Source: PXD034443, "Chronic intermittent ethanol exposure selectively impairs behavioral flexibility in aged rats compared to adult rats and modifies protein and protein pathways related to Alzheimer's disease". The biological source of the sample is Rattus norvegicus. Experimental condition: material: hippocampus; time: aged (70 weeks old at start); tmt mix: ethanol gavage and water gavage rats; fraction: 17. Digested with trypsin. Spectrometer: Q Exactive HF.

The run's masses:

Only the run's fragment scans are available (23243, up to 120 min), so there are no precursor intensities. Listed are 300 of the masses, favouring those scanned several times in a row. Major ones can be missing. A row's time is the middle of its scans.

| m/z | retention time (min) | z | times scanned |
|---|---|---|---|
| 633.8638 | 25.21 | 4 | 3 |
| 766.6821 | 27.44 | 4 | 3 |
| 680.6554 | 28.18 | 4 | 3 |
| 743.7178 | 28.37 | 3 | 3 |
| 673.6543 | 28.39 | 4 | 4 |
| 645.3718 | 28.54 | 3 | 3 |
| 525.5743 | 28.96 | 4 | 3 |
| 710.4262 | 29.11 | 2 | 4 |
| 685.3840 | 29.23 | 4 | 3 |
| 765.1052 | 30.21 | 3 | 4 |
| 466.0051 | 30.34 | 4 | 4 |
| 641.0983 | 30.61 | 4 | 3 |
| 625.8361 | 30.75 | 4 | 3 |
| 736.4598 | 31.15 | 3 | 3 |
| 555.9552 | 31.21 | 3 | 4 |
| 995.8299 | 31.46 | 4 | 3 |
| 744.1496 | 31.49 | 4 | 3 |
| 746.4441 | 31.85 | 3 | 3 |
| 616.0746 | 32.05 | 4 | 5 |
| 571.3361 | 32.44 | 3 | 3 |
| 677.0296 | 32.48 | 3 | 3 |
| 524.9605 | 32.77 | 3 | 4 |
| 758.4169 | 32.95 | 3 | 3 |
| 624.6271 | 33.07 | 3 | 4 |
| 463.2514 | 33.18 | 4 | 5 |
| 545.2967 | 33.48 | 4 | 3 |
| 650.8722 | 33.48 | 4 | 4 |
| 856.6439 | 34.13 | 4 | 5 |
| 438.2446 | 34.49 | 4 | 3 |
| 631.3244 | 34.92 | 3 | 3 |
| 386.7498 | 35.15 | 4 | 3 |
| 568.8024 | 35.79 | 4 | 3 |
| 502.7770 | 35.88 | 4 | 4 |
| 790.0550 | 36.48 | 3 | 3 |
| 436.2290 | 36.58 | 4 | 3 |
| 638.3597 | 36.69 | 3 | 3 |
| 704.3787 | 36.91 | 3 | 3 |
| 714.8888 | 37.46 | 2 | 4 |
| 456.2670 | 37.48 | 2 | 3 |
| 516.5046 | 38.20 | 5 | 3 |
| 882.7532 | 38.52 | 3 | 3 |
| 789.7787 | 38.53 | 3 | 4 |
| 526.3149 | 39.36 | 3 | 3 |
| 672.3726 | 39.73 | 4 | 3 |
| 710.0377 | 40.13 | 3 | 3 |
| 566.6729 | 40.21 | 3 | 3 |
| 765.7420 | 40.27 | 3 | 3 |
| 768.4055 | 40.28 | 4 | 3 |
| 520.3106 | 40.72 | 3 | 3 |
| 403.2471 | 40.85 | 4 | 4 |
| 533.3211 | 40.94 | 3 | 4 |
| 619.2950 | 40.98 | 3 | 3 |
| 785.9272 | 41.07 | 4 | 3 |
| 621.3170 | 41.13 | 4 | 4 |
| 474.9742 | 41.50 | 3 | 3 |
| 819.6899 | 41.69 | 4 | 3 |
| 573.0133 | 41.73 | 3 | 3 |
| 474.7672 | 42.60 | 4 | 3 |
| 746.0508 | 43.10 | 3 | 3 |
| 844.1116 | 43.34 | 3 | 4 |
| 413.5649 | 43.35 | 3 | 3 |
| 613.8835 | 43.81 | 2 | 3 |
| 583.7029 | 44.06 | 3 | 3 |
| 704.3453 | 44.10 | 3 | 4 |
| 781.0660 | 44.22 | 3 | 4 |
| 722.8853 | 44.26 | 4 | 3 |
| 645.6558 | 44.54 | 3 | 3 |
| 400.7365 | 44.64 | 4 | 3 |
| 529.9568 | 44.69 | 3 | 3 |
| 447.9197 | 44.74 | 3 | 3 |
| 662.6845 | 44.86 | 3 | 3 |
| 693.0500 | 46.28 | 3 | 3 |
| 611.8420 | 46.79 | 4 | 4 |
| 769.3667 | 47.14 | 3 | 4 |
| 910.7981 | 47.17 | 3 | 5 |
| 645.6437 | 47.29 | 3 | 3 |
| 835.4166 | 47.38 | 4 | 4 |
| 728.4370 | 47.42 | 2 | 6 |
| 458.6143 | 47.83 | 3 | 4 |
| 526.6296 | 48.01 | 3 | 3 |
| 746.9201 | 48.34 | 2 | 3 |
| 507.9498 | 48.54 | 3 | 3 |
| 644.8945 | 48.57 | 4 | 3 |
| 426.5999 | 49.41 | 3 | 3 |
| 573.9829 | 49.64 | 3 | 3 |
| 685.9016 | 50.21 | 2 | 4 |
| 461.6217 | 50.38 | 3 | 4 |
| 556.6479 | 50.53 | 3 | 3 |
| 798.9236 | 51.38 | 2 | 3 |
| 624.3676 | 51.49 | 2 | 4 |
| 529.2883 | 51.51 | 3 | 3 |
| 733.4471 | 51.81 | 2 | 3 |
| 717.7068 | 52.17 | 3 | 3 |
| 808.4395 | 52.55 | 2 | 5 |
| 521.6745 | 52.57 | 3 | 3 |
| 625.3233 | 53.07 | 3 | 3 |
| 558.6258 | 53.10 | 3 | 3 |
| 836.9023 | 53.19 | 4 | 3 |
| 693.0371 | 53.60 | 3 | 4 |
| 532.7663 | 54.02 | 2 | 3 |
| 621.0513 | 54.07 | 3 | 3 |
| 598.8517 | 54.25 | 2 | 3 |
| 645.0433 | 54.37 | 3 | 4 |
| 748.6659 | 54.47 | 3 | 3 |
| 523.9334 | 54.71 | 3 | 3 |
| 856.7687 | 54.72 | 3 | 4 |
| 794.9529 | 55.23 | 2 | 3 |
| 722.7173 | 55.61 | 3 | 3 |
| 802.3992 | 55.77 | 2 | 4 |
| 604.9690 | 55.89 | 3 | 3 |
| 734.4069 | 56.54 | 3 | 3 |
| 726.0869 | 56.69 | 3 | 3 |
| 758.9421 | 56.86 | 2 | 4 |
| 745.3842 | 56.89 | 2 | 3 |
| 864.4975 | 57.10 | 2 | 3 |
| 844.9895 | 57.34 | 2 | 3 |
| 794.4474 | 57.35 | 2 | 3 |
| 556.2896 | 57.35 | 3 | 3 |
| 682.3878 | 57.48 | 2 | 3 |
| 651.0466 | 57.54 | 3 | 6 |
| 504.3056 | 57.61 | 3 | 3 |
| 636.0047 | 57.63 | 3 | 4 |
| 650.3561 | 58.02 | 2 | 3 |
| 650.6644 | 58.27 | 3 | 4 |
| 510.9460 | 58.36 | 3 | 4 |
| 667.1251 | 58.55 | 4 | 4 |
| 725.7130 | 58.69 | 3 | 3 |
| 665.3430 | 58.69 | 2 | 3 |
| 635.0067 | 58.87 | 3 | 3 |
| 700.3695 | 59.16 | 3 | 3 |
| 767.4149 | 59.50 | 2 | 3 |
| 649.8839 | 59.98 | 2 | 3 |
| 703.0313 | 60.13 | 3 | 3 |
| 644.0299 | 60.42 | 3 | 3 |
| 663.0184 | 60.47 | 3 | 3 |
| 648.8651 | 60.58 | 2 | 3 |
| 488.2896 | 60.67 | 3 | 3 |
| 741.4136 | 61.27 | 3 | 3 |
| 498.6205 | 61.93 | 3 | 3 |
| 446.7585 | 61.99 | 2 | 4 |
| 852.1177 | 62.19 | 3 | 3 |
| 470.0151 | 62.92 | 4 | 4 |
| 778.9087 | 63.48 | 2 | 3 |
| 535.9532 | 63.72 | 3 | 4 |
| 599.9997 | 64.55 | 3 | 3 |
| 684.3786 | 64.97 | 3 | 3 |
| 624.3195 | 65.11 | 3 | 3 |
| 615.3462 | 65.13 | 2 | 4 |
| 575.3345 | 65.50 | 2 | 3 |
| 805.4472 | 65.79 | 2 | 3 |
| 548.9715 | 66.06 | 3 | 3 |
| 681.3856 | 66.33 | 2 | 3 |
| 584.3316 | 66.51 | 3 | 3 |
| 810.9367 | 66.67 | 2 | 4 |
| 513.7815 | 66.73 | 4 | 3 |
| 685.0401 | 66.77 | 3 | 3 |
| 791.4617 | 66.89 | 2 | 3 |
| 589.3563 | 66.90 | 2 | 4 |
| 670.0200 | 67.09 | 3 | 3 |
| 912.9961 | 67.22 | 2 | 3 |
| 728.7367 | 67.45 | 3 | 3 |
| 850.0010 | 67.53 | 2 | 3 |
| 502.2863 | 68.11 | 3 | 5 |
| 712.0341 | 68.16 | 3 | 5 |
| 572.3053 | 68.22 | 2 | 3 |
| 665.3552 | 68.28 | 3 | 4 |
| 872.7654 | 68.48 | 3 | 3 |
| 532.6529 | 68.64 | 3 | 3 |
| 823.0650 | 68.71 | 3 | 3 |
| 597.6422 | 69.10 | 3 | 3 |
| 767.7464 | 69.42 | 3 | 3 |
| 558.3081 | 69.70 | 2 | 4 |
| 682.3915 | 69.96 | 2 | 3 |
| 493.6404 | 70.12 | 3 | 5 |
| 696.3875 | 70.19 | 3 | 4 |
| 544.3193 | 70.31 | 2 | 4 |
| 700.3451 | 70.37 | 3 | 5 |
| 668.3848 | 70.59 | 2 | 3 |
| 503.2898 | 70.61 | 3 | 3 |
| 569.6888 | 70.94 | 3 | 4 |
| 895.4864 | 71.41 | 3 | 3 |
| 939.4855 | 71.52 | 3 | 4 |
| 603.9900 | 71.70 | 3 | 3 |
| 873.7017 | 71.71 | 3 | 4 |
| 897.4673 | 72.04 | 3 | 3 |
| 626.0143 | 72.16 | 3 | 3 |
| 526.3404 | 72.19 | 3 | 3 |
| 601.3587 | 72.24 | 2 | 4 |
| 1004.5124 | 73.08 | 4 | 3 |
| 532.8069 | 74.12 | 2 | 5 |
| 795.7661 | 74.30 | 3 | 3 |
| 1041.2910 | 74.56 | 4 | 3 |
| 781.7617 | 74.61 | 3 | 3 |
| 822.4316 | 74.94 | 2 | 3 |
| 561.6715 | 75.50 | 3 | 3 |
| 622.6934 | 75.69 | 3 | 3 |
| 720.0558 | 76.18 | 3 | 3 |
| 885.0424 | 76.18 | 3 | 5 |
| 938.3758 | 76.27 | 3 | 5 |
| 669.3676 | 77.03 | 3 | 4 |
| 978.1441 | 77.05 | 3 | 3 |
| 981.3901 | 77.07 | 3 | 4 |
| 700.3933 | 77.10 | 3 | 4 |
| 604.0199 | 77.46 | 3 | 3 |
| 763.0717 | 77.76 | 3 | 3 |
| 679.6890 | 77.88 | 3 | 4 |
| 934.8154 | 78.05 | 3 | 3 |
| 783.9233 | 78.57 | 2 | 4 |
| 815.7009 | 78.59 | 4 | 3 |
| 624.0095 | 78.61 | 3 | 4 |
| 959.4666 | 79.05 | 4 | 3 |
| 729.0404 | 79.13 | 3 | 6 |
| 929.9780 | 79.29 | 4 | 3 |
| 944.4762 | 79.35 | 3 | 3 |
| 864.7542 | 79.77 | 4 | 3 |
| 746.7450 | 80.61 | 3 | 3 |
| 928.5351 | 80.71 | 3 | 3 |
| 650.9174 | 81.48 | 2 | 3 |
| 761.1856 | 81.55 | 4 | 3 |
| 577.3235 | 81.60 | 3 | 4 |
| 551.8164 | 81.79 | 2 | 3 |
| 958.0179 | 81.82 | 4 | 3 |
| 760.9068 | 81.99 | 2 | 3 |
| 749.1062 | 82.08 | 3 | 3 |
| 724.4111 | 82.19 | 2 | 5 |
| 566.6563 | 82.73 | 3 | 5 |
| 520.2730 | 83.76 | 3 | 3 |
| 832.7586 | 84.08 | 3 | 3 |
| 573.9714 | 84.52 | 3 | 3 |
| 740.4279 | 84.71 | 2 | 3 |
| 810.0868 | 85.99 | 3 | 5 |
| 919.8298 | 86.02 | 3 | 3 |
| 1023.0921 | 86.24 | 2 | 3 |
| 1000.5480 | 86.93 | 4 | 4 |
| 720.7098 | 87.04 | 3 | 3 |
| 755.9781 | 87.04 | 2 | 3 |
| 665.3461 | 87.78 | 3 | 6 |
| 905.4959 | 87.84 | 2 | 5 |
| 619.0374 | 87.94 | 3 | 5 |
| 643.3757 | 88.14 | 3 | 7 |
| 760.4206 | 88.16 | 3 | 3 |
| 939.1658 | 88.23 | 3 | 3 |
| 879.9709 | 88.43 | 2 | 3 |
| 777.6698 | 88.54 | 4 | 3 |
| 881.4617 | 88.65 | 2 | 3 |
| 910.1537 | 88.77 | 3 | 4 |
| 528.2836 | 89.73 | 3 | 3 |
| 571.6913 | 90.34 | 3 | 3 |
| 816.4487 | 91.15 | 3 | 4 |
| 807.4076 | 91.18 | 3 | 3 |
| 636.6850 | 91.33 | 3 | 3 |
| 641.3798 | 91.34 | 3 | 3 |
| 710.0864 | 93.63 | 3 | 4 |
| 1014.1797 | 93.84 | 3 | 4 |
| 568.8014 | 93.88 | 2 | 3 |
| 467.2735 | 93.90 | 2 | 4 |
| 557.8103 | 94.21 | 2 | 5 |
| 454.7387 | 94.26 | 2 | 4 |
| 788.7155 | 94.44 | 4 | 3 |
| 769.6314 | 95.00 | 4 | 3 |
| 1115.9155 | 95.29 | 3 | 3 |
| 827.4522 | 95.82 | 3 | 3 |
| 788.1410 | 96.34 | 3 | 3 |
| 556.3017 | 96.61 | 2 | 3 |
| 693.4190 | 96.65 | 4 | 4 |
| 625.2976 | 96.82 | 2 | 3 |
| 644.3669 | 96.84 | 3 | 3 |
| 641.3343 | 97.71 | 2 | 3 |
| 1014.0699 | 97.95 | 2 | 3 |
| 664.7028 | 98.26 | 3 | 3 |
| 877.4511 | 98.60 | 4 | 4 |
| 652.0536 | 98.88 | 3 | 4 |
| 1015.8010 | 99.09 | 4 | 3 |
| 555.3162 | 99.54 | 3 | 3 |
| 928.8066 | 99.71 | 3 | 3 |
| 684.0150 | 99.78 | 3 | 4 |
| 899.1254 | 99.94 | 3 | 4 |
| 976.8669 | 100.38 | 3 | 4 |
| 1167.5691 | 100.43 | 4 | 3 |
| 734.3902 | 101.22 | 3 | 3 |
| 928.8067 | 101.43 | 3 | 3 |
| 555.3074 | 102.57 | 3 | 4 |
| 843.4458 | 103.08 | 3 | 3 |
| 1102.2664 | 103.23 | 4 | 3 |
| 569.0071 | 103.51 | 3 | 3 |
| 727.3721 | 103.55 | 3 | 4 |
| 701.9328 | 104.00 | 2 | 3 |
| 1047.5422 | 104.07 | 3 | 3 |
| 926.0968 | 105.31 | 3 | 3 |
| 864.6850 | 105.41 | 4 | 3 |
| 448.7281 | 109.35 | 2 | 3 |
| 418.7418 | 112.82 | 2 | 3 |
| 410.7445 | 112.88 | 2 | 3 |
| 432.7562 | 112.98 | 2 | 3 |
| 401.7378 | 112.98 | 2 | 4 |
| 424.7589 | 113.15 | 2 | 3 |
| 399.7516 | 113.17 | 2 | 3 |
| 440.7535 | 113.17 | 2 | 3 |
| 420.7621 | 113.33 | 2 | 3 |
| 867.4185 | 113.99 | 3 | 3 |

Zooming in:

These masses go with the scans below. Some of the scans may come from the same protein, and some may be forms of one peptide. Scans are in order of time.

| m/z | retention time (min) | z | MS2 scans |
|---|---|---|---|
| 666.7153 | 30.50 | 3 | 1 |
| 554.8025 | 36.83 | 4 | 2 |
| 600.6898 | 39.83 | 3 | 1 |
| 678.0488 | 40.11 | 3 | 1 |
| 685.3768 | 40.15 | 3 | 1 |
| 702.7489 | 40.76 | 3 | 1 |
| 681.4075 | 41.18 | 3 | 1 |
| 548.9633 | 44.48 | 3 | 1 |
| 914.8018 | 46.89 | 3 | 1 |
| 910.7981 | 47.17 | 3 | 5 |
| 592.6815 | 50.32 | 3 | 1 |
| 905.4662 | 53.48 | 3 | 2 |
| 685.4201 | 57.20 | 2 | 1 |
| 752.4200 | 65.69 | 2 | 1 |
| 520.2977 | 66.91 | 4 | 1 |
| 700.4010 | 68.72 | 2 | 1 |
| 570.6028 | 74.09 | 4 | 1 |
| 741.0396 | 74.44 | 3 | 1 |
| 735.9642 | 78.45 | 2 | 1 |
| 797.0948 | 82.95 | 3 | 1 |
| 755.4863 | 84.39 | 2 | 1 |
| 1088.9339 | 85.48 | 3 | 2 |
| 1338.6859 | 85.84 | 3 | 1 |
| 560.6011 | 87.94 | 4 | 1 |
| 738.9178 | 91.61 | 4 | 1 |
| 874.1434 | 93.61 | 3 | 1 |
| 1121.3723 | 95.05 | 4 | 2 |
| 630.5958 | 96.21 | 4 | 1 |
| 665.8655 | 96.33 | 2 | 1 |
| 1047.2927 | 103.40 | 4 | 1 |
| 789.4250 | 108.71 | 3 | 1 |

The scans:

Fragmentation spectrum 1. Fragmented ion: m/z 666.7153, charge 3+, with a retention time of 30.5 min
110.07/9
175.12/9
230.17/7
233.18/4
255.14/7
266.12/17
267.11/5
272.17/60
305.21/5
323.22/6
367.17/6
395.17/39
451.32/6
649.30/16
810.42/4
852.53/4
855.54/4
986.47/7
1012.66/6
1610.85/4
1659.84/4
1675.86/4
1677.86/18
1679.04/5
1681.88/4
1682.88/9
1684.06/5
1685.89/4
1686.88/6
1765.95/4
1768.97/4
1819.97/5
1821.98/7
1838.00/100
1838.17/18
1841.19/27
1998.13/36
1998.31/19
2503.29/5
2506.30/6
Candidates, best first:
1. (+304.21)-SSSQEYK(+304.21)EK(+304.21), good
Ions assigned: y(1) at 451.32, y(3) at 1012.66, b(6) at 986.47, prec at 1998.13, cleaved tag at 305.21

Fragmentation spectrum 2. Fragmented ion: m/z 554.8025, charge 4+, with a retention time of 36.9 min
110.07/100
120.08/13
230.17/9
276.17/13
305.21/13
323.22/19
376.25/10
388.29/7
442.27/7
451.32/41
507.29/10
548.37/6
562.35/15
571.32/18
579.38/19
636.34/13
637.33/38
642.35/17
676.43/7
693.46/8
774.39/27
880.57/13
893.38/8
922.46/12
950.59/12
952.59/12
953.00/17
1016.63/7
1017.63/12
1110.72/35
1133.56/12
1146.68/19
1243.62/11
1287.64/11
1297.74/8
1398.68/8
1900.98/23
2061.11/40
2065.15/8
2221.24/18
Candidates, best first:
1. (+304.21)-AMEHFPNHQQLQK(+304.21), good
Ions assigned: y(1) at 451.32, y(2) at 579.38, b(1) at 376.25, b(2) at 507.29, b(3) at 636.34, y(2)-NH3 at 562.35, imm(H) at 110.07, imm(F) at 120.08, cleaved tag at 305.21

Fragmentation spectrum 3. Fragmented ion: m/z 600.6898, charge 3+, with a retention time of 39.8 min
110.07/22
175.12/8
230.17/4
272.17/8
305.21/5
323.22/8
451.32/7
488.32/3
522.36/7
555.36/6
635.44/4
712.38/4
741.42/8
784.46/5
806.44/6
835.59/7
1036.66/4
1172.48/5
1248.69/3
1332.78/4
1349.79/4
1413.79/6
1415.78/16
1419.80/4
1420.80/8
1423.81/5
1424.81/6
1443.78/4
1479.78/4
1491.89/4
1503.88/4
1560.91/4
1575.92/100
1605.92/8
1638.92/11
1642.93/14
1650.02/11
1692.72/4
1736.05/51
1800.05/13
Candidates, best first:
1. (+304.21)-VK(+304.21)AEM(+15.99)ETLVR, good
Ions assigned: y(1) at 175.12, y(4) at 488.32, b(4) at 1036.66, b(7) at 1413.79, y(9)-CH4SO at 1332.78, b(7)-CH4SO at 1349.79, prec at 1800.05, cleaved tag at 305.21

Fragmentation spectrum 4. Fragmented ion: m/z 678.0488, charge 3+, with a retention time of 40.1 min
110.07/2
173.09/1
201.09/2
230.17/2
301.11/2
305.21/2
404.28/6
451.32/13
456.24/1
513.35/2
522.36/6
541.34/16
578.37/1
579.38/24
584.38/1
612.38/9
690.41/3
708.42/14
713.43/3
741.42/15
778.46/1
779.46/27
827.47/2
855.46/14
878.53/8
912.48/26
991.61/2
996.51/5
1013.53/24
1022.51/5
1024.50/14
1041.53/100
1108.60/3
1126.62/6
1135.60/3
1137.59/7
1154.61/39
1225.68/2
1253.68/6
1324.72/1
Candidates, best first:
1. (+304.21)-VHAENGELVAEGAK(+304.21), firm
Ions assigned: y(1) at 451.32, y(2) at 522.36, y(3) at 579.38, y(4) at 708.42, y(5) at 779.46, y(6) at 878.53, y(7) at 991.61, b(1) at 404.28, b(2) at 541.34, b(3) at 612.38, b(4) at 741.42, b(5) at 855.46, b(6) at 912.48, b(7) at 1041.53, b(8) at 1154.61, b(9) at 1253.68, b(10) at 1324.72, y(4)-H2O at 690.41, b(7)-NH3 at 1024.50, b(8)-NH3 at 1137.59, a(2) at 513.35, a(3) at 584.38, a(4) at 713.43, a(5) at 827.47, a(7) at 1013.53, a(8) at 1126.62, a(9) at 1225.68, int AE-CO at 173.09, int AE at 201.09, int ENG at 301.11, imm(H) at 110.07, cleaved tag at 305.21

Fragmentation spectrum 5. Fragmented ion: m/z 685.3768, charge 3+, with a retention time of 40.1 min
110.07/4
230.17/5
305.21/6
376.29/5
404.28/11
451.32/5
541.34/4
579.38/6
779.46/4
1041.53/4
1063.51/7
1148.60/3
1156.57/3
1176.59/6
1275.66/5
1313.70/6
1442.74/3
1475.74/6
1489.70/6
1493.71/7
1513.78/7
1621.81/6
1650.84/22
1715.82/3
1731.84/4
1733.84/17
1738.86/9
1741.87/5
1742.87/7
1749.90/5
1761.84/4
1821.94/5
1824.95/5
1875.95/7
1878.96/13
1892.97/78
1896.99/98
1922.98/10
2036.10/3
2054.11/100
Relative to scan 4, the neutral mass is about 21.98 Da heavier. Recurring here: scan 4's b(1), b(2), y(1), y(3) and y(5). Moved by the same mass: that scan's b(7) to 1063.51, b(8) to 1176.59, b(9) to 1275.66.
Candidates, best first:
1. (+304.21)-VHAENGELVAEGAK(+304.21), carrying a sodium ion in place of a proton (+21.982 Da) at an undetermined site, good
Ions assigned: y(1) at 451.32, y(3) at 579.38, y(5) at 779.46, y(10) at 1313.70, y(11) at 1442.74, y(12) at 1513.78, y(13) at 1650.84, b(1) at 404.28, b(2) at 541.34, b(7) at 1063.51, b(8) at 1176.59, b(9) at 1275.66, b(11) at 1475.74, a(1) at 376.29, a(8) at 1148.60, prec at 2054.11, imm(H) at 110.07, cleaved tag at 305.21

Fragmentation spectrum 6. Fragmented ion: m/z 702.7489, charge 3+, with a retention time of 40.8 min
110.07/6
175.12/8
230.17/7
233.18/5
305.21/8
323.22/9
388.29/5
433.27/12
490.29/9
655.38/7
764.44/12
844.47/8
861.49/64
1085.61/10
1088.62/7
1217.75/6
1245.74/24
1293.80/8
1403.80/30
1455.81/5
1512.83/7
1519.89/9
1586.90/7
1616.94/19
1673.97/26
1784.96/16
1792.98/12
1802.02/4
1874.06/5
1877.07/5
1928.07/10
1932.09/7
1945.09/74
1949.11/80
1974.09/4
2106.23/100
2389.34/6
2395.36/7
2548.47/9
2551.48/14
Candidates, best first:
1. (+304.21)-QGPPQ(+0.98)K(+304.21)PPGPAGPIR, firm
Ions assigned: y(1) at 175.12, y(8) at 764.44, y(9) at 861.49, y(10) at 1293.80, y(12) at 1519.89, y(13) at 1616.94, y(14) at 1673.97, b(1) at 433.27, b(2) at 490.29, b(6) at 1245.74, y(9)-NH3 at 844.47, b(13)-NH3 at 1802.02, a(6) at 1217.75, prec at 2106.23, cleaved tag at 305.21

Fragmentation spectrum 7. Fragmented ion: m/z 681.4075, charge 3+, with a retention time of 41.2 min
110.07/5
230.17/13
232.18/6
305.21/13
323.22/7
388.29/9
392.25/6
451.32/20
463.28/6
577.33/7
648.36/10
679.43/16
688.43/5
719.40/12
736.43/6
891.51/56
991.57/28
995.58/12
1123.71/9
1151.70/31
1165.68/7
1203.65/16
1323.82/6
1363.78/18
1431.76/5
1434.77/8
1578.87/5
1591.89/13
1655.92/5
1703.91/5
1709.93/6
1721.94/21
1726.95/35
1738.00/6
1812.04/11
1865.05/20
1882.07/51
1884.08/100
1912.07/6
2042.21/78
Candidates, best first:
1. (+304.21)-SANAAK(+304.21)PDLDK(+304.21), firm
Ions assigned: y(1) at 451.32, y(3) at 679.43, y(5) at 891.51, y(6) at 1323.82, b(1) at 392.25, b(2) at 463.28, b(3) at 577.33, b(4) at 648.36, b(5) at 719.40, b(6) at 1151.70, b(8) at 1363.78, b(10) at 1591.89, a(6) at 1123.71, prec at 2042.21, cleaved tag at 305.21

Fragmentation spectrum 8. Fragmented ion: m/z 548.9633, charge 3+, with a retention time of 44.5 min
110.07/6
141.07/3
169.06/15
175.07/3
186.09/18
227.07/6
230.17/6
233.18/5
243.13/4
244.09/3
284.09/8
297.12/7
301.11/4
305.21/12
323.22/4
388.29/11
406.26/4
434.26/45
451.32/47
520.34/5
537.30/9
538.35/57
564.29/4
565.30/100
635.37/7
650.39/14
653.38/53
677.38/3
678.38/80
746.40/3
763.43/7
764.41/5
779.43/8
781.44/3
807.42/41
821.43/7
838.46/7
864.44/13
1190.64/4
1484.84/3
Candidates, best first:
1. (+304.21)-EMLEGQDSK(+304.21), firm
Ions assigned: y(1) at 451.32, y(2) at 538.35, y(3) at 653.38, y(4) at 781.44, y(5) at 838.46, b(1) at 434.26, b(2) at 565.30, b(3) at 678.38, b(4) at 807.42, b(5) at 864.44, y(2)-H2O at 520.34, y(3)-H2O at 635.37, y(4)-H2O at 763.43, y(4)-NH3 at 764.41, y(5)-NH3 at 821.43, a(1) at 406.26, a(2) at 537.30, a(3) at 650.39, a(4) at 779.43, int GQ at 186.09, int LE at 243.13, int QD at 244.09, int GQD at 301.11, cleaved tag at 305.21

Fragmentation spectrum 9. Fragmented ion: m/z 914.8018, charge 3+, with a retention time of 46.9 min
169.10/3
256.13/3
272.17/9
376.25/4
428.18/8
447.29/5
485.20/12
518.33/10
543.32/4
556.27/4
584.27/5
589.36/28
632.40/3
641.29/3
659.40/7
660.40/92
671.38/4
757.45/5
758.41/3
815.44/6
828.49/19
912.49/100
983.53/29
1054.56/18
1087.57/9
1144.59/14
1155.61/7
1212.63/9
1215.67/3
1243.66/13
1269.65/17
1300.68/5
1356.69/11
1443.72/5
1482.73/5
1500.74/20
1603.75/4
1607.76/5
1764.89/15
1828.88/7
Candidates, best first:
1. (+304.21)-AAAAAPASGNGVGSSGGTAAPGSGAGTLPR, good
Ions assigned: y(2) at 272.17, y(5) at 543.32, y(7) at 671.38, y(8) at 758.41, y(9) at 815.44, y(10) at 912.49, y(11) at 983.53, y(12) at 1054.56, y(13) at 1155.61, y(14) at 1212.63, y(15) at 1269.65, y(16) at 1356.69, y(17) at 1443.72, y(18) at 1500.74, b(1) at 376.25, b(2) at 447.29, b(3) at 518.33, b(4) at 589.36, b(5) at 660.40, b(6) at 757.45, b(7) at 828.49, y(18)-H2O at 1482.73, a(5) at 632.40, int AP at 169.10, int PAS at 256.13

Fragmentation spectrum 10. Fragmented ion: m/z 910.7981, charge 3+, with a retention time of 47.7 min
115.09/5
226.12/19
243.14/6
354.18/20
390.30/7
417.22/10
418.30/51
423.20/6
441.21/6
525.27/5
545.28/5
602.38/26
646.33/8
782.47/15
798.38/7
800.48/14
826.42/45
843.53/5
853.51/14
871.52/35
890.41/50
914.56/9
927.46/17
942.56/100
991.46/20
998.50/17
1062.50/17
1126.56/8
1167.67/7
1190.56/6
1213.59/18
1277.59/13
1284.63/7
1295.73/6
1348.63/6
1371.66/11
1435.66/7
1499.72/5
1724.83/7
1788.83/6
Candidates, best first:
1. (+304.21)-LPSPTAAPQQSASQATPM(+15.99)TQGQGR, firm
Ions assigned: y(4) at 417.22, y(5) at 545.28, y(6) at 646.33, y(8) at 890.41, y(9) at 991.46, y(10) at 1062.50, y(11) at 1190.56, y(12) at 1277.59, y(13) at 1348.63, y(14) at 1435.66, y(17) at 1788.83, b(1) at 418.30, b(3) at 602.38, b(5) at 800.48, b(6) at 871.52, b(7) at 942.56, b(9) at 1167.67, b(10) at 1295.73, y(8)-CH4SO at 826.42, y(9)-CH4SO at 927.46, y(10)-CH4SO at 998.50, y(11)-CH4SO at 1126.56, y(12)-CH4SO at 1213.59, y(13)-CH4SO at 1284.63, y(14)-CH4SO at 1371.66, y(15)-CH4SO at 1499.72, y(17)-CH4SO at 1724.83, b(5)-H2O at 782.47, b(6)-H2O at 853.51, a(1) at 390.30, a(6) at 843.53, a(7) at 914.56, int PQ at 226.12, int PQQ at 354.18, int PQQS at 441.21, int PSPTAA at 525.27

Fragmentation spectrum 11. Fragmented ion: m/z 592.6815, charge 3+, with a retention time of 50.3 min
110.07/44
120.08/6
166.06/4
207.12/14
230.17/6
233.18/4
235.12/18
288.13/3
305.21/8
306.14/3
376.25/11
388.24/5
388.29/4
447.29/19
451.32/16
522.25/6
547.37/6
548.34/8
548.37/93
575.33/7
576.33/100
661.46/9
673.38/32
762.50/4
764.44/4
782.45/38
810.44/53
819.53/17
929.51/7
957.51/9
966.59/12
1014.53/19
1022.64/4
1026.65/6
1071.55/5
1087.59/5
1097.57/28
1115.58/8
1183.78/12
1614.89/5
Candidates, best first:
1. (+304.21)-AAEPHFGTLPK(+304.21), firm
Ions assigned: y(1) at 451.32, y(2) at 548.37, y(3) at 661.46, y(4) at 762.50, y(5) at 819.53, y(6) at 966.59, b(1) at 376.25, b(2) at 447.29, b(3) at 576.33, b(4) at 673.38, b(5) at 810.44, b(6) at 957.51, b(7) at 1014.53, b(8) at 1115.58, b(8)-H2O at 1097.57, a(3) at 548.34, a(5) at 782.45, a(6) at 929.51, a(8) at 1087.59, int PH-CO at 207.12, int PH at 235.12, int FGT-H2O at 288.13, int FGT at 306.14, imm(H) at 110.07, imm(F) at 120.08, cleaved tag at 305.21

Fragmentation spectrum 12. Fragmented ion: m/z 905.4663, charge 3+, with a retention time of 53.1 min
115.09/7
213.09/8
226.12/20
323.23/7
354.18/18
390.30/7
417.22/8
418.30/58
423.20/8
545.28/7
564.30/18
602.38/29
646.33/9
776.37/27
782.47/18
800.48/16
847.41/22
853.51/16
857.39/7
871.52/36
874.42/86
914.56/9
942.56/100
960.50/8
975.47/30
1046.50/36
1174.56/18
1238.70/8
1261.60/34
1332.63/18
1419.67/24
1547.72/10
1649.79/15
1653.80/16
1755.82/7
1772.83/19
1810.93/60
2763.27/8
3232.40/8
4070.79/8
Relative to scan 10, the neutral mass is about 16.00 Da lighter. The peaks in common include scan 10's b(1), b(3), b(5), b(6), b(7), y(4), y(5) and y(6). Shifted by that mass: scan 10's y(8) to 874.42, y(9) to 975.47, y(10) to 1046.50, y(11) to 1174.56, y(12) to 1261.60.
Candidates, best first:
1. (+304.21)-LPSPTAAPQQSASQATPMTQGQGR, firm
Ions assigned: y(4) at 417.22, y(5) at 545.28, y(6) at 646.33, y(8) at 874.42, y(9) at 975.47, y(10) at 1046.50, y(11) at 1174.56, y(12) at 1261.60, y(13) at 1332.63, y(14) at 1419.67, y(15) at 1547.72, y(17) at 1772.83, b(1) at 418.30, b(3) at 602.38, b(5) at 800.48, b(6) at 871.52, b(7) at 942.56, y(8)-NH3 at 857.39, y(17)-NH3 at 1755.82, b(5)-H2O at 782.47, b(6)-H2O at 853.51, a(1) at 390.30, a(7) at 914.56, int PQ at 226.12, int PQQ at 354.18

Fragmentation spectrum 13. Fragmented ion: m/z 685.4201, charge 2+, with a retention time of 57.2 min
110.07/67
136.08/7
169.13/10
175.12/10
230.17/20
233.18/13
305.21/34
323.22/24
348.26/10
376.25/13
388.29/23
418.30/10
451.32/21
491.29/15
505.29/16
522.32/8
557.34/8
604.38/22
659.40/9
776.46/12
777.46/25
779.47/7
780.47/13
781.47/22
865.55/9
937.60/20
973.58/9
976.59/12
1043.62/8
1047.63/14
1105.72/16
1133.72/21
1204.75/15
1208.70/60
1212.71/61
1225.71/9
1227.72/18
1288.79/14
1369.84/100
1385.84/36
Candidates, best first:
1. (+304.21)-AEK(+304.21)PVAF, fair
Ions assigned: y(5) at 865.55, b(1) at 376.25, b(2) at 505.29, b(3) at 937.60, b(5) at 1133.72, b(6) at 1204.75, a(1) at 348.26, a(5) at 1105.72, prec at 1369.84, cleaved tag at 305.21

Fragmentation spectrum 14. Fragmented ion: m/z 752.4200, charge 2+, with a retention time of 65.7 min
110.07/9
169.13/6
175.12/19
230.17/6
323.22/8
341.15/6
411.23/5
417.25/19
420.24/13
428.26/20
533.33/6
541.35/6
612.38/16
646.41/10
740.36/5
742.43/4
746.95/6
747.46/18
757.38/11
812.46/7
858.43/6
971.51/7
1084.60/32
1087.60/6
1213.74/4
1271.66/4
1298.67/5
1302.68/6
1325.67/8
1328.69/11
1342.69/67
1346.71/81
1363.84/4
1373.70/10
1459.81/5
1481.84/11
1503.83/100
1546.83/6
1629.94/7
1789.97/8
Candidates, best first:
1. (+304.21)-DILTPQDLER, firm
Ions assigned: y(1) at 175.12, y(3) at 417.25, y(6) at 757.38, y(7) at 858.43, y(8) at 971.51, y(9) at 1084.60, b(1) at 420.24, b(2) at 533.33, b(3) at 646.41, b(4) at 747.46, b(7) at 1087.60, y(6)-NH3 at 740.36, prec at 1503.83, int PQD at 341.15

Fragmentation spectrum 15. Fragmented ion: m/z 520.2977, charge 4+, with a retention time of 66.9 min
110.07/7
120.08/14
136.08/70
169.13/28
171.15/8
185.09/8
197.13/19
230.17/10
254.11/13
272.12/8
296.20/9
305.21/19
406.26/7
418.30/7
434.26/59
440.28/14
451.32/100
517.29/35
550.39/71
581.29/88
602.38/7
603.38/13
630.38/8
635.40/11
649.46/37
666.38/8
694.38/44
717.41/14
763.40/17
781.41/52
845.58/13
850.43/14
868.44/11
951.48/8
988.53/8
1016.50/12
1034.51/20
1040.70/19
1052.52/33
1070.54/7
Candidates, best first:
1. (+304.21)-EM(+15.99)LSSTTYPVVVK(+304.21), firm
Ions assigned: y(1) at 451.32, y(2) at 550.39, y(3) at 649.46, y(5) at 845.58, b(1) at 434.26, b(2) at 581.29, b(3) at 694.38, b(4) at 781.41, b(5) at 868.44, b(7) at 1070.54, b(2)-CH4SO at 517.29, b(3)-CH4SO at 630.38, b(4)-CH4SO at 717.41, b(4)-H2O at 763.40, b(5)-H2O at 850.43, b(6)-H2O at 951.48, b(7)-H2O at 1052.52, a(1) at 406.26, a(3) at 666.38, int PV-CO at 169.13, int PV at 197.13, int PVV at 296.20, imm(Y) at 136.08, cleaved tag at 305.21

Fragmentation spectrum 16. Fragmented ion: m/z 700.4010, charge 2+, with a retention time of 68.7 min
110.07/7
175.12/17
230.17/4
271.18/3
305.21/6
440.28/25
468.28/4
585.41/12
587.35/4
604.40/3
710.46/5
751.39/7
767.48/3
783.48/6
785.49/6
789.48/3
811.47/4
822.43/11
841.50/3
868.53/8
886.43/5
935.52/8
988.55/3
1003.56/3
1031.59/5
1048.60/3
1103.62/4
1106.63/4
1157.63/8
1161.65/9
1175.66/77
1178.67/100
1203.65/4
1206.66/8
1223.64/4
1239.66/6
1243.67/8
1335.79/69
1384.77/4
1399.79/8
Candidates, best first:
1. (+304.21)-YM(+15.99)AEALLLR, firm
Ions assigned: y(1) at 175.12, y(5) at 585.41, y(7) at 785.49, b(1) at 468.28, b(5) at 886.43, y(2)-NH3 at 271.18, y(7)-H2O at 767.48, y(8)-CH4SO at 868.53, b(4)-CH4SO at 751.39, b(5)-CH4SO at 822.43, b(6)-CH4SO at 935.52, b(7)-CH4SO at 1048.60, a(1) at 440.28, prec at 1399.79, cleaved tag at 305.21

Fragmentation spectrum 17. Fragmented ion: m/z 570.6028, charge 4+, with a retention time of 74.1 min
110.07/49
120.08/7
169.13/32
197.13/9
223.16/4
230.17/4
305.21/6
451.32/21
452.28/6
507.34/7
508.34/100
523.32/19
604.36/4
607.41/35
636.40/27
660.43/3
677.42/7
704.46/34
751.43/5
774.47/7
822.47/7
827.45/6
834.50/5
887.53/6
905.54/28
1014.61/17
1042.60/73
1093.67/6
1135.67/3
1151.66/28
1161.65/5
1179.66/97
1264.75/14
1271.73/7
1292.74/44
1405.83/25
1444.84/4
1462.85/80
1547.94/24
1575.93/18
Candidates, best first:
1. (+304.21)-FALPTAHHILGLPVGK(+304.21), firm
Ions assigned: y(1) at 451.32, y(2) at 508.34, y(3) at 607.41, y(4) at 704.46, b(1) at 452.28, b(2) at 523.32, b(3) at 636.40, b(5) at 834.50, b(6) at 905.54, b(7) at 1042.60, b(8) at 1179.66, b(9) at 1292.74, b(10) at 1405.83, b(11) at 1462.85, b(12) at 1575.93, b(6)-H2O at 887.53, b(8)-H2O at 1161.65, b(11)-H2O at 1444.84, a(7) at 1014.61, a(8) at 1151.66, a(9) at 1264.75, a(12) at 1547.94, int PV-CO at 169.13, int PV at 197.13, imm(H) at 110.07, imm(F) at 120.08, cleaved tag at 305.21

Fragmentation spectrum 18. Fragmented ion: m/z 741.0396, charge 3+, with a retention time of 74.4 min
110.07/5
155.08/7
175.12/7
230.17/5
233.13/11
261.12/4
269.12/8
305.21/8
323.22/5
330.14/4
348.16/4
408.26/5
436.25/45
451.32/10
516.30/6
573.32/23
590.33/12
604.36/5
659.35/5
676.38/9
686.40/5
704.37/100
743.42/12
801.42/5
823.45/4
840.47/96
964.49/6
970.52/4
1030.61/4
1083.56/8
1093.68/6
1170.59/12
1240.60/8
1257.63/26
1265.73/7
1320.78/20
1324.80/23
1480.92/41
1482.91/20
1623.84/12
Candidates, best first:
1. (+304.21)-MPGNPYSSNEPGIGPLMR, firm
Ions assigned: y(1) at 175.12, y(4) at 516.30, y(5) at 573.32, y(6) at 686.40, y(7) at 743.42, y(8) at 840.47, y(10) at 1083.56, y(11) at 1170.59, y(12) at 1257.63, b(1) at 436.25, b(3) at 590.33, b(4) at 704.37, b(5) at 801.42, b(6) at 964.49, y(8)-NH3 at 823.45, y(12)-NH3 at 1240.60, a(1) at 408.26, a(4) at 676.38, int PG at 155.08, int PY-CO at 233.13, int PY at 261.12, int PGN at 269.12, int PYS-H2O at 330.14, int PYS at 348.16, cleaved tag at 305.21

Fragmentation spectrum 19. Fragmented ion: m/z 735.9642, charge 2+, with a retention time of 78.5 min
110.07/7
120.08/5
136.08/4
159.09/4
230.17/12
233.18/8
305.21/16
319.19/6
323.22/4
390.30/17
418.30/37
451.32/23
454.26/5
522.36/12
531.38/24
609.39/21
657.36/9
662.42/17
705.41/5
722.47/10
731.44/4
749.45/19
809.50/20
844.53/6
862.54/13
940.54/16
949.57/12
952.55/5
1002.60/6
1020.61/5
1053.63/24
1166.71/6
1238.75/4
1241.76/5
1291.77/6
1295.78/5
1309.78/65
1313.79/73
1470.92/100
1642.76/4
Candidates, best first:
1. (+304.21)-ILMSLSAK(+304.21), firm
Ions assigned: y(1) at 451.32, y(2) at 522.36, y(3) at 609.39, y(4) at 722.47, y(5) at 809.50, y(6) at 940.54, y(7) at 1053.63, b(1) at 418.30, b(2) at 531.38, b(3) at 662.42, b(4) at 749.45, b(5) at 862.54, b(6) at 949.57, b(7) at 1020.61, b(4)-H2O at 731.44, b(5)-H2O at 844.53, b(7)-H2O at 1002.60, a(1) at 390.30, prec at 1470.92, cleaved tag at 305.21

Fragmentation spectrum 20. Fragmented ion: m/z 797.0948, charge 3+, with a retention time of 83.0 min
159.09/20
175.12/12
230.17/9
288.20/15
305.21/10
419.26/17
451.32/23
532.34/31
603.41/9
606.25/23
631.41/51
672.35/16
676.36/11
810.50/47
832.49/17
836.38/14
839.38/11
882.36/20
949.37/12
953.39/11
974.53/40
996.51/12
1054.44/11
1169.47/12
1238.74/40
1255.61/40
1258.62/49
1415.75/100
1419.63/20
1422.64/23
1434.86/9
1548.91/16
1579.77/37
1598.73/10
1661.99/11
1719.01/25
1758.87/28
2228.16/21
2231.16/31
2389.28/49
Candidates, best first:
1. (+304.21)-NLVPMDPNGLSDPYVK(+304.21) with a sodium ion in place of a proton (+21.982 Da); the site is not settled, tentative
Ions assigned: y(1) at 451.32, y(4) at 810.50, y(13) at 1758.87, b(1) at 419.26, b(2) at 532.34, b(3) at 631.41, b(6) at 996.51, b(12) at 1579.77, a(3) at 603.41, cleaved tag at 305.21

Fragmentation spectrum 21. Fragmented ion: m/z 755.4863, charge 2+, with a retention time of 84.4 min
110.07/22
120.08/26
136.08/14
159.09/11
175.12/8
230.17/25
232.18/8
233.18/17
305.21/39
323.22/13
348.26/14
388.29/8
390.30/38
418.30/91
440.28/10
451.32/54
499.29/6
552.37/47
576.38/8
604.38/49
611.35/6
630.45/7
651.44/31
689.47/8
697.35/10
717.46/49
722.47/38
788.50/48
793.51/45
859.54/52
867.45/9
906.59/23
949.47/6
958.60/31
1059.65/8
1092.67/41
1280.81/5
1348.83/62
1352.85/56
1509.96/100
Candidates, best first:
1. (+304.21)-IWLAAVTK(+304.21), firm
Ions assigned: y(1) at 451.32, y(2) at 552.37, y(3) at 651.44, y(4) at 722.47, y(5) at 793.51, y(6) at 906.59, y(7) at 1092.67, b(1) at 418.30, b(2) at 604.38, b(3) at 717.46, b(4) at 788.50, b(5) at 859.54, b(6) at 958.60, b(7) at 1059.65, a(1) at 390.30, a(2) at 576.38, a(3) at 689.47, prec at 1509.96, imm(W) at 159.09, cleaved tag at 305.21

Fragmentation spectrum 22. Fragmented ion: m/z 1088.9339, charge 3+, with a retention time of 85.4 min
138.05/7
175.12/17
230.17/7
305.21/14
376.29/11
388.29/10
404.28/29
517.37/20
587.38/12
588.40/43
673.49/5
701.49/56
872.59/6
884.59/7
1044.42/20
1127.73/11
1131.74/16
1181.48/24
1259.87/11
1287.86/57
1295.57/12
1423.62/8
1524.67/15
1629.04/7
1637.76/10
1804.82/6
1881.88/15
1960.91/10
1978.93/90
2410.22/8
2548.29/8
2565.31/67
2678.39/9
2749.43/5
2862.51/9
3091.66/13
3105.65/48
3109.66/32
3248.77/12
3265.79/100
Candidates, best first:
1. (+304.21)-VLALPGK(+304.21)PPFLTQLHSC(+57.02)FQTMDR, good
Ions assigned: y(1) at 175.12, y(8) at 1044.42, y(9) at 1181.48, y(17) at 2410.22, b(1) at 404.28, b(2) at 517.37, b(3) at 588.40, b(4) at 701.49, b(7) at 1287.86, b(10) at 1629.04, y(16)-NH3 at 1960.91, a(1) at 376.29, a(4) at 673.49, a(7) at 1259.87, int PGK(+304.21) at 587.38, cleaved tag at 305.21

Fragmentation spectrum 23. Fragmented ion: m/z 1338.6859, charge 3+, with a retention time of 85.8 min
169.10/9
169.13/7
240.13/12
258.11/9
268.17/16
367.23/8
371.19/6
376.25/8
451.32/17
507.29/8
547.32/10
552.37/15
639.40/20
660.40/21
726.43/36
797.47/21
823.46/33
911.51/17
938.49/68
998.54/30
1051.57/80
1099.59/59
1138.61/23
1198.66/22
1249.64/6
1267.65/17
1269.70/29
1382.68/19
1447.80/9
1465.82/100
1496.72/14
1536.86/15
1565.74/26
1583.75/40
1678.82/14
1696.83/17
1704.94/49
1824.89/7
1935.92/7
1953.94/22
Candidates, best first:
1. (+304.21)-AGNLYDISEDNSLQELDQPAAPVAVTSNASSTK(+304.21), firm
Ions assigned: y(1) at 451.32, y(2) at 552.37, y(3) at 639.40, y(4) at 726.43, y(5) at 797.47, y(6) at 911.51, y(7) at 998.54, y(8) at 1099.59, y(9) at 1198.66, y(10) at 1269.70, y(12) at 1465.82, y(13) at 1536.86, y(15) at 1704.94, b(1) at 376.25, b(3) at 547.32, b(4) at 660.40, b(5) at 823.46, b(6) at 938.49, b(7) at 1051.57, b(8) at 1138.61, b(9) at 1267.65, b(10) at 1382.68, b(11) at 1496.72, b(12) at 1583.75, b(13) at 1696.83, b(14) at 1824.89, b(15) at 1953.94, y(12)-H2O at 1447.80, b(9)-H2O at 1249.64, b(12)-H2O at 1565.74, b(13)-H2O at 1678.82, b(15)-H2O at 1935.92, int PA at 169.10, int PAA at 240.13, int QE at 258.11, int APV at 268.17, int PVAV at 367.23, int LQE at 371.19, int PAAPVA at 507.29

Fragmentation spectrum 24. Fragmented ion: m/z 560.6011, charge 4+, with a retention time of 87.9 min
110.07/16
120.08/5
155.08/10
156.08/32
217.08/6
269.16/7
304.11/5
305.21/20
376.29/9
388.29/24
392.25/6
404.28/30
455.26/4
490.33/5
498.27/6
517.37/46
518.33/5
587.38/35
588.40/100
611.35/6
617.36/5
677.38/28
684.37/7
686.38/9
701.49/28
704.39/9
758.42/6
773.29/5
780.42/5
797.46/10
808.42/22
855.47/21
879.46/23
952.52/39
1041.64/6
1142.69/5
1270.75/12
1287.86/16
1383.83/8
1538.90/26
Compared with scan 22, this peptide measures about 1025.40 Da lighter. The peaks in common include scan 22's b(1), b(2), b(3), b(4) and b(7). Moved by the same mass: that scan's y(9) to 156.08 (y(1) here).
Candidates, best first:
1. (+304.21)-VLALPGK(+304.21)PPFLTQLH, firm
Ions assigned: y(1) at 156.08, y(2) at 269.16, y(4) at 498.27, y(5) at 611.35, y(6) at 758.42, y(7) at 855.47, y(8) at 952.52, y(11) at 1538.90, b(1) at 404.28, b(2) at 517.37, b(3) at 588.40, b(4) at 701.49, b(7) at 1287.86, a(1) at 376.29, int PG at 155.08, int PPFL at 455.26, int GK(+304.21) at 490.33, int PGK(+304.21) at 587.38, int PPFLTQ at 684.37, imm(H) at 110.07, imm(F) at 120.08, cleaved tag at 305.21

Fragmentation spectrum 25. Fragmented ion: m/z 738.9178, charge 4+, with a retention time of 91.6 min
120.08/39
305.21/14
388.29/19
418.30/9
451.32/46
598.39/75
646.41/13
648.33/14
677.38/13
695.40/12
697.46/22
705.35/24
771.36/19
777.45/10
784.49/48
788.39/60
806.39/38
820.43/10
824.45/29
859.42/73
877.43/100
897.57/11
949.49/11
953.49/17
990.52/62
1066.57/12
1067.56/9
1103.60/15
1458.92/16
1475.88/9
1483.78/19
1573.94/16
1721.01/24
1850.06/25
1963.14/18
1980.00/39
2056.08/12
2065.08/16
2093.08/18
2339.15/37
Candidates, best first:
1. (+304.21)-DNNGTALLEFDK(+304.21)ELSVFK(+304.21), firm
Ions assigned: y(1) at 451.32, y(2) at 598.39, y(3) at 697.46, y(4) at 784.49, y(5) at 897.57, y(7) at 1458.92, y(8) at 1573.94, y(9) at 1721.01, y(10) at 1850.06, y(11) at 1963.14, b(3) at 648.33, b(4) at 705.35, b(5) at 806.39, b(6) at 877.43, b(7) at 990.52, b(8) at 1103.60, b(13) at 2056.08, b(5)-H2O at 788.39, b(6)-H2O at 859.42, int DK(+304.21)E at 677.38, int FDK(+304.21) at 695.40, int EFDK(+304.21) at 824.45, imm(F) at 120.08, cleaved tag at 305.21

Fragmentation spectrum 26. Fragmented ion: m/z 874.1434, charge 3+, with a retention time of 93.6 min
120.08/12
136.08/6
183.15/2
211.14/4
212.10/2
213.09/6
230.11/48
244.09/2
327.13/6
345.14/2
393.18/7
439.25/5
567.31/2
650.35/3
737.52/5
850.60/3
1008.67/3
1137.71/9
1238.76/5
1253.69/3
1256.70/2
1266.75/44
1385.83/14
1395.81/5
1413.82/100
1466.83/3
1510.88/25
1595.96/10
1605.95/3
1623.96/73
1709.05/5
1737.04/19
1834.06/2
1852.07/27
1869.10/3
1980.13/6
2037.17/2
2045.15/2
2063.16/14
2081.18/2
Candidates, best first:
1. (+304.21)-K(+304.21)LGTEEFPLIDQTFYPN, firm
Ions assigned: y(2) at 230.11, y(3) at 393.18, b(1) at 737.52, b(2) at 850.60, b(4) at 1008.67, b(5) at 1137.71, b(6) at 1266.75, b(7) at 1413.82, b(8) at 1510.88, b(9) at 1623.96, b(10) at 1737.04, b(11) at 1852.07, b(12) at 1980.13, b(13) at 2081.18, y(2)-H2O at 212.10, y(2)-NH3 at 213.09, b(7)-H2O at 1395.81, b(9)-H2O at 1605.95, b(11)-H2O at 1834.06, b(13)-H2O at 2063.16, a(6) at 1238.76, a(7) at 1385.83, a(9) at 1595.96, a(10) at 1709.05, int PL-CO at 183.15, int PL at 211.14, int DQ at 244.09, int DQT-H2O at 327.13, int DQT at 345.14, int PLID at 439.25, int PLIDQ at 567.31, imm(F) at 120.08, imm(Y) at 136.08

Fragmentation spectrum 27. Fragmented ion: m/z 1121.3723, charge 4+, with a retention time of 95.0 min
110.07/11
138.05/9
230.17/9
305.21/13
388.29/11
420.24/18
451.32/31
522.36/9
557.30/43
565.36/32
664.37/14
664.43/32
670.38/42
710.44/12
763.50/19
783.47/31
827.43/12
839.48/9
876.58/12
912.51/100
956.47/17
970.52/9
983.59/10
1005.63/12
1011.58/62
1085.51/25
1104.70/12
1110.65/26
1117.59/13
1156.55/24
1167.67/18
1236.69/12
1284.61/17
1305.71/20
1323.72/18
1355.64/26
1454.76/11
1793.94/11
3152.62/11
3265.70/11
Candidates, best first:
1. (+304.21)-DHIIEVVGSSMPLIGDHQDEDK(+304.21)QLIVELVVNK(+304.21), firm
Ions assigned: y(1) at 451.32, y(2) at 565.36, y(3) at 664.43, y(4) at 763.50, y(5) at 876.58, y(6) at 1005.63, y(7) at 1104.70, b(1) at 420.24, b(2) at 557.30, b(3) at 670.38, b(4) at 783.47, b(5) at 912.51, b(6) at 1011.58, b(7) at 1110.65, b(8) at 1167.67, b(23) at 3152.62, b(24) at 3265.70, b(9)-H2O at 1236.69, b(10)-H2O at 1323.72, b(11)-H2O at 1454.76, a(6) at 983.59, imm(H) at 110.07, cleaved tag at 305.21

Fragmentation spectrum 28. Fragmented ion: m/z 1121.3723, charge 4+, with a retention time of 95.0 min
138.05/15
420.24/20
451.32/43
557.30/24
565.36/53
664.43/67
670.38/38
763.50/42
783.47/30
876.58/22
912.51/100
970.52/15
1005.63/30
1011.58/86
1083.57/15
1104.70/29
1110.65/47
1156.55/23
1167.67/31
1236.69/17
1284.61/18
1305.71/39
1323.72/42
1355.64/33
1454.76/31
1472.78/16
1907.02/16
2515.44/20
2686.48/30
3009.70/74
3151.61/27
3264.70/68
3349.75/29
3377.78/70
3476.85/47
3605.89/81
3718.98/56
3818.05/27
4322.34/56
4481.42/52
The same precursor as scan 27 and at about the same time. Recurring here: scan 27's b(8), y(1), y(2), y(3), y(4), y(5), y(6) and y(7).
Candidates, best first:
1. (+304.21)-DHIIEVVGSSMPLIGDHQDEDK(+304.21)QLIVELVVNK(+304.21), firm
Ions assigned: y(1) at 451.32, y(2) at 565.36, y(3) at 664.43, y(4) at 763.50, y(5) at 876.58, y(6) at 1005.63, y(7) at 1104.70, y(16) at 2515.44, b(1) at 420.24, b(2) at 557.30, b(3) at 670.38, b(4) at 783.47, b(5) at 912.51, b(6) at 1011.58, b(7) at 1110.65, b(8) at 1167.67, b(11) at 1472.78, b(9)-H2O at 1236.69, b(10)-H2O at 1323.72, b(11)-H2O at 1454.76

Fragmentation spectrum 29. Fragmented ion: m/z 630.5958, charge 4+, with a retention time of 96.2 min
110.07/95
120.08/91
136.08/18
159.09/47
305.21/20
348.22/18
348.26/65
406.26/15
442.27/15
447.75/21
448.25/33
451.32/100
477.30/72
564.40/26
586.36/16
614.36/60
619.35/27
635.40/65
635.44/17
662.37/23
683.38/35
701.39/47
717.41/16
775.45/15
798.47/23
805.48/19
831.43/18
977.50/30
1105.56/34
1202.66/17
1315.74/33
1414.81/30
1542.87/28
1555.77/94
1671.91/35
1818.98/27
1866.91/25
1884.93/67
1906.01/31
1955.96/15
Candidates, best first:
1. (+304.21)-TAHSFEQVLTDITDAIK(+304.21), carrying a sodium ion in place of a proton (+21.982 Da) at an undetermined site, good
Ions assigned: y(1) at 451.32, y(2) at 564.40, y(3) at 635.44, y(8) at 1202.66, y(9) at 1315.74, y(10) at 1414.81, y(11) at 1542.87, y(12) at 1671.91, y(13) at 1818.98, y(14) at 1906.01, b(1) at 406.26, b(2) at 477.30, b(3) at 614.36, b(4) at 701.39, b(6) at 977.50, b(7) at 1105.56, b(11) at 1555.77, b(14) at 1884.93, b(15) at 1955.96, b(4)-H2O at 683.38, b(14)-H2O at 1866.91, a(3) at 586.36, imm(H) at 110.07, imm(F) at 120.08, cleaved tag at 305.21

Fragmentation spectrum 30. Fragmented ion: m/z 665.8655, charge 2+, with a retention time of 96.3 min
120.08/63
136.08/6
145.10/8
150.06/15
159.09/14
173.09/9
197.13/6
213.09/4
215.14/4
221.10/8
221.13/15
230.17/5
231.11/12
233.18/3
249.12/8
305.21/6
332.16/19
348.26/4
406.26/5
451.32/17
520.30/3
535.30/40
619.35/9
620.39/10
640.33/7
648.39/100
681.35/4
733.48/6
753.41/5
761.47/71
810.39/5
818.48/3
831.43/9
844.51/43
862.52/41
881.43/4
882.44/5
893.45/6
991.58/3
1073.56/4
Candidates, best first:
1. (+304.21)-TEIITFTAM, firm
Ions assigned: y(1) at 150.06, y(2) at 221.10, b(1) at 406.26, b(2) at 535.30, b(3) at 648.39, b(4) at 761.47, b(5) at 862.52, b(5)-H2O at 844.51, b(6)-H2O at 991.58, a(3) at 620.39, a(4) at 733.48, int TA-CO at 145.10, int TA at 173.09, int IT-H2O at 197.13, int IT at 215.14, int TF-CO at 221.13, int TF-H2O at 231.11, int TF at 249.12, imm(F) at 120.08, cleaved tag at 305.21

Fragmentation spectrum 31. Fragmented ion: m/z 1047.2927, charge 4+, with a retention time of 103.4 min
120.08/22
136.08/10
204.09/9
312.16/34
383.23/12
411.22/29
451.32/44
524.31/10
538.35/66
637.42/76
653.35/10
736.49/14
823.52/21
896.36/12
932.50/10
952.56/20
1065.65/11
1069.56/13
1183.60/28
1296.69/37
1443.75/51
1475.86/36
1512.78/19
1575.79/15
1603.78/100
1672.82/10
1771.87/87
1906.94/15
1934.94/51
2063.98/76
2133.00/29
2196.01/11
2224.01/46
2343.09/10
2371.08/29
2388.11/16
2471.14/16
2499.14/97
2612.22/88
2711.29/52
Candidates, best first:
1. (+304.21)-IQEGEAHNIFC(+57.02)PAYEC(+57.02)FQLVPVDVIESVVSK(+304.21), firm
Ions assigned: y(1) at 451.32, y(2) at 538.35, y(3) at 637.42, y(4) at 736.49, y(5) at 823.52, y(6) at 952.56, y(7) at 1065.65, y(11) at 1475.86, b(6) at 932.50, b(7) at 1069.56, b(8) at 1183.60, b(9) at 1296.69, b(10) at 1443.75, b(11) at 1603.78, b(13) at 1771.87, b(14) at 1934.94, b(15) at 2063.98, b(16) at 2224.01, b(17) at 2371.08, b(18) at 2499.14, b(19) at 2612.22, b(20) at 2711.29, a(11) at 1575.79, a(14) at 1906.94, a(16) at 2196.01, a(17) at 2343.09, a(18) at 2471.14, int PVD at 312.16, int VPVD at 411.22, int PVDVI at 524.31, int PVDVIE at 653.35, imm(F) at 120.08, imm(Y) at 136.08

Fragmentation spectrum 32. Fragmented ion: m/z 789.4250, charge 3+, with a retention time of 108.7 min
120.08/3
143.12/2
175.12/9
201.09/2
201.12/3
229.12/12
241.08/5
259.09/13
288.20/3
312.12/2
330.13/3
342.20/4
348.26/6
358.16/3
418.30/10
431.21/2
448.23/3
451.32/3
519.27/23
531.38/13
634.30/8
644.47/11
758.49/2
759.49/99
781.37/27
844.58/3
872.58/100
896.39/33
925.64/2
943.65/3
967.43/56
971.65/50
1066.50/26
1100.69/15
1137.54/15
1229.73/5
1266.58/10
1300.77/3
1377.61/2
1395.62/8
Candidates, best first:
1. (+304.21)-ILLDLVEEAVADFDAC(+57.02)IR, firm
Ions assigned: y(1) at 175.12, y(2) at 288.20, y(3) at 448.23, y(4) at 519.27, y(5) at 634.30, y(6) at 781.37, y(7) at 896.39, y(8) at 967.43, y(9) at 1066.50, y(10) at 1137.54, y(11) at 1266.58, y(12) at 1395.62, b(1) at 418.30, b(2) at 531.38, b(3) at 644.47, b(4) at 759.49, b(5) at 872.58, b(6) at 971.65, b(7) at 1100.69, b(8) at 1229.73, b(9) at 1300.77, y(3)-NH3 at 431.21, y(12)-H2O at 1377.61, a(5) at 844.58, a(6) at 943.65, int EA at 201.09, int LD-CO at 201.12, int LD at 229.12, int EE-H2O at 241.08, int EE at 259.09, int EEA-H2O at 312.12, int EEA at 330.13, int LLD at 342.20, int VEE at 358.16, imm(F) at 120.08

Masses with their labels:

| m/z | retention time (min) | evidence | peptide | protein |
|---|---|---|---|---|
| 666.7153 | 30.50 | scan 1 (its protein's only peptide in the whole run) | (+304.21)-SSSQEYK(+304.21)EK(+304.21) | Sytl3 (rests on one peptide) |
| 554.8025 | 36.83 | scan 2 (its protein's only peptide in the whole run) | (+304.21)-AMEHFPNHQQLQK(+304.21) | Zyg11b (rests on one peptide) |
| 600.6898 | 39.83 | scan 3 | (+304.21)-VK(+304.21)AEM(+15.99)ETLVR | Dpysl5 |
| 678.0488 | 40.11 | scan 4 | (+304.21)-VHAENGELVAEGAK(+304.21) | Dpysl5 |
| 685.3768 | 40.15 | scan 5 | (+304.21)-VHAENGELVAEGAK(+304.21) and a sodium ion in place of a proton (+21.982 Da), position not fixed by the fragments | Dpysl5 |
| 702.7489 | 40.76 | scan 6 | (+304.21)-QGPPQ(+0.98)K(+304.21)PPGPAGPIR | Syn1 |
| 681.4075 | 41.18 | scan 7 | (+304.21)-SANAAK(+304.21)PDLDK(+304.21) | Tomm70 |
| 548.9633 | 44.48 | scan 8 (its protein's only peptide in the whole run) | (+304.21)-EMLEGQDSK(+304.21) | Wdr37 (rests on one peptide) |
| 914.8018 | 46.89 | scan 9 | (+304.21)-AAAAAPASGNGVGSSGGTAAPGSGAGTLPR | Tomm70 |
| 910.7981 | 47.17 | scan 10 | (+304.21)-LPSPTAAPQQSASQATPM(+15.99)TQGQGR | Syn1 |
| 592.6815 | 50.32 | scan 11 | (+304.21)-AAEPHFGTLPK(+304.21) | Ksr1 |
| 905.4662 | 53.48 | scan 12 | (+304.21)-LPSPTAAPQQSASQATPMTQGQGR | Syn1 |
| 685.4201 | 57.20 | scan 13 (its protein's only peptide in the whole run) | (+304.21)-AEK(+304.21)PVAF (uncertain) | Ryr3, if the peptide is right (rests on one peptide) |
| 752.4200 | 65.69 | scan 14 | (+304.21)-DILTPQDLER | Pyroxd2 |
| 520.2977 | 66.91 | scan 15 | (+304.21)-EM(+15.99)LSSTTYPVVVK(+304.21) | Syn1 |
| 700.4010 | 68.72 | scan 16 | (+304.21)-YM(+15.99)AEALLLR | Tomm70 |
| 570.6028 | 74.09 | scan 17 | (+304.21)-FALPTAHHILGLPVGK(+304.21) | Cyb5r1 |
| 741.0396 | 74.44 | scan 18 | (+304.21)-MPGNPYSSNEPGIGPLMR | Ubr4 |
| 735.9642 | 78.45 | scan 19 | (+304.21)-ILMSLSAK(+304.21) | Inpp5a |
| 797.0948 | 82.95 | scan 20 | (+304.21)-NLVPMDPNGLSDPYVK(+304.21) with a sodium ion in place of a proton (+21.982 Da) (unlocalised) (only a guess) | Prkcb, if the peptide is right |
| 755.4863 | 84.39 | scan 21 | (+304.21)-IWLAAVTK(+304.21) | Ap2m1 |
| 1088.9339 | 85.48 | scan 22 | (+304.21)-VLALPGK(+304.21)PPFLTQLHSC(+57.02)FQTMDR | Prkcb |
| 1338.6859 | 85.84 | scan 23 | (+304.21)-AGNLYDISEDNSLQELDQPAAPVAVTSNASSTK(+304.21) | Grin2b |
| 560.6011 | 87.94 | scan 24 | (+304.21)-VLALPGK(+304.21)PPFLTQLH | Prkcb |
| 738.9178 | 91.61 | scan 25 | (+304.21)-DNNGTALLEFDK(+304.21)ELSVFK(+304.21) | Inpp5a |
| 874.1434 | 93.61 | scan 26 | (+304.21)-K(+304.21)LGTEEFPLIDQTFYPN | Syn1 |
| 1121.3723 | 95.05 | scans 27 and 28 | (+304.21)-DHIIEVVGSSMPLIGDHQDEDK(+304.21)QLIVELVVNK(+304.21) | Syn1 |
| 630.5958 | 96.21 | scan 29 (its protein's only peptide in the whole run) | (+304.21)-TAHSFEQVLTDITDAIK(+304.21) and a sodium ion in place of a proton (+21.982 Da), position not fixed by the fragments | Dclk1 (rests on one peptide) |
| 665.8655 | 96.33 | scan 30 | (+304.21)-TEIITFTAM | Ubr4 |
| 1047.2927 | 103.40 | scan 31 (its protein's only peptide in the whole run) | (+304.21)-IQEGEAHNIFC(+57.02)PAYEC(+57.02)FQLVPVDVIESVVSK(+304.21) | Ankib1 (rests on one peptide) |
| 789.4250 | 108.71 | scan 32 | (+304.21)-ILLDLVEEAVADFDAC(+57.02)IR | Tomm70 |

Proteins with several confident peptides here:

- Scans 3, 4 and 5: 2 peptides of Dihydropyrimidinase-related protein 5 (Dpysl5, Q9JHU0). These scans cover residues 141-150 and 190-203 of its 564 residues.
- Scans 6, 10, 12, 15, 26, 27 and 28: 5 peptides of Synapsin-1 (Syn1, P09951). These scans cover residues 238-254, 257-269, 382-413, 506-529 and 586-600 of its 704 residues.
- Scans 7, 9, 16 and 32: 4 peptides of Mitochondrial import receptor subunit TOM70 (Tomm70, Q75Q39). These scans cover residues 12-41, 329-337, 346-356 and 414-431 of its 610 residues.
- Scans 18 and 30: 2 peptides of E3 ubiquitin-protein ligase UBR4 (Ubr4, Q2TL32). These scans cover residues 146-154 and 4378-4395 of its 5194 residues.
- Scans 19 and 25: 2 peptides of Inositol polyphosphate-5-phosphatase A (Inpp5a, D3ZZX1). These scans cover residues 296-313 and 351-358 of its 412 residues.
- Scans 22 and 24: 2 peptides of Protein kinase C beta type (Prkcb, P68403). These scans cover residues 393-415 of its 671 residues. Scan 20 may belong here too.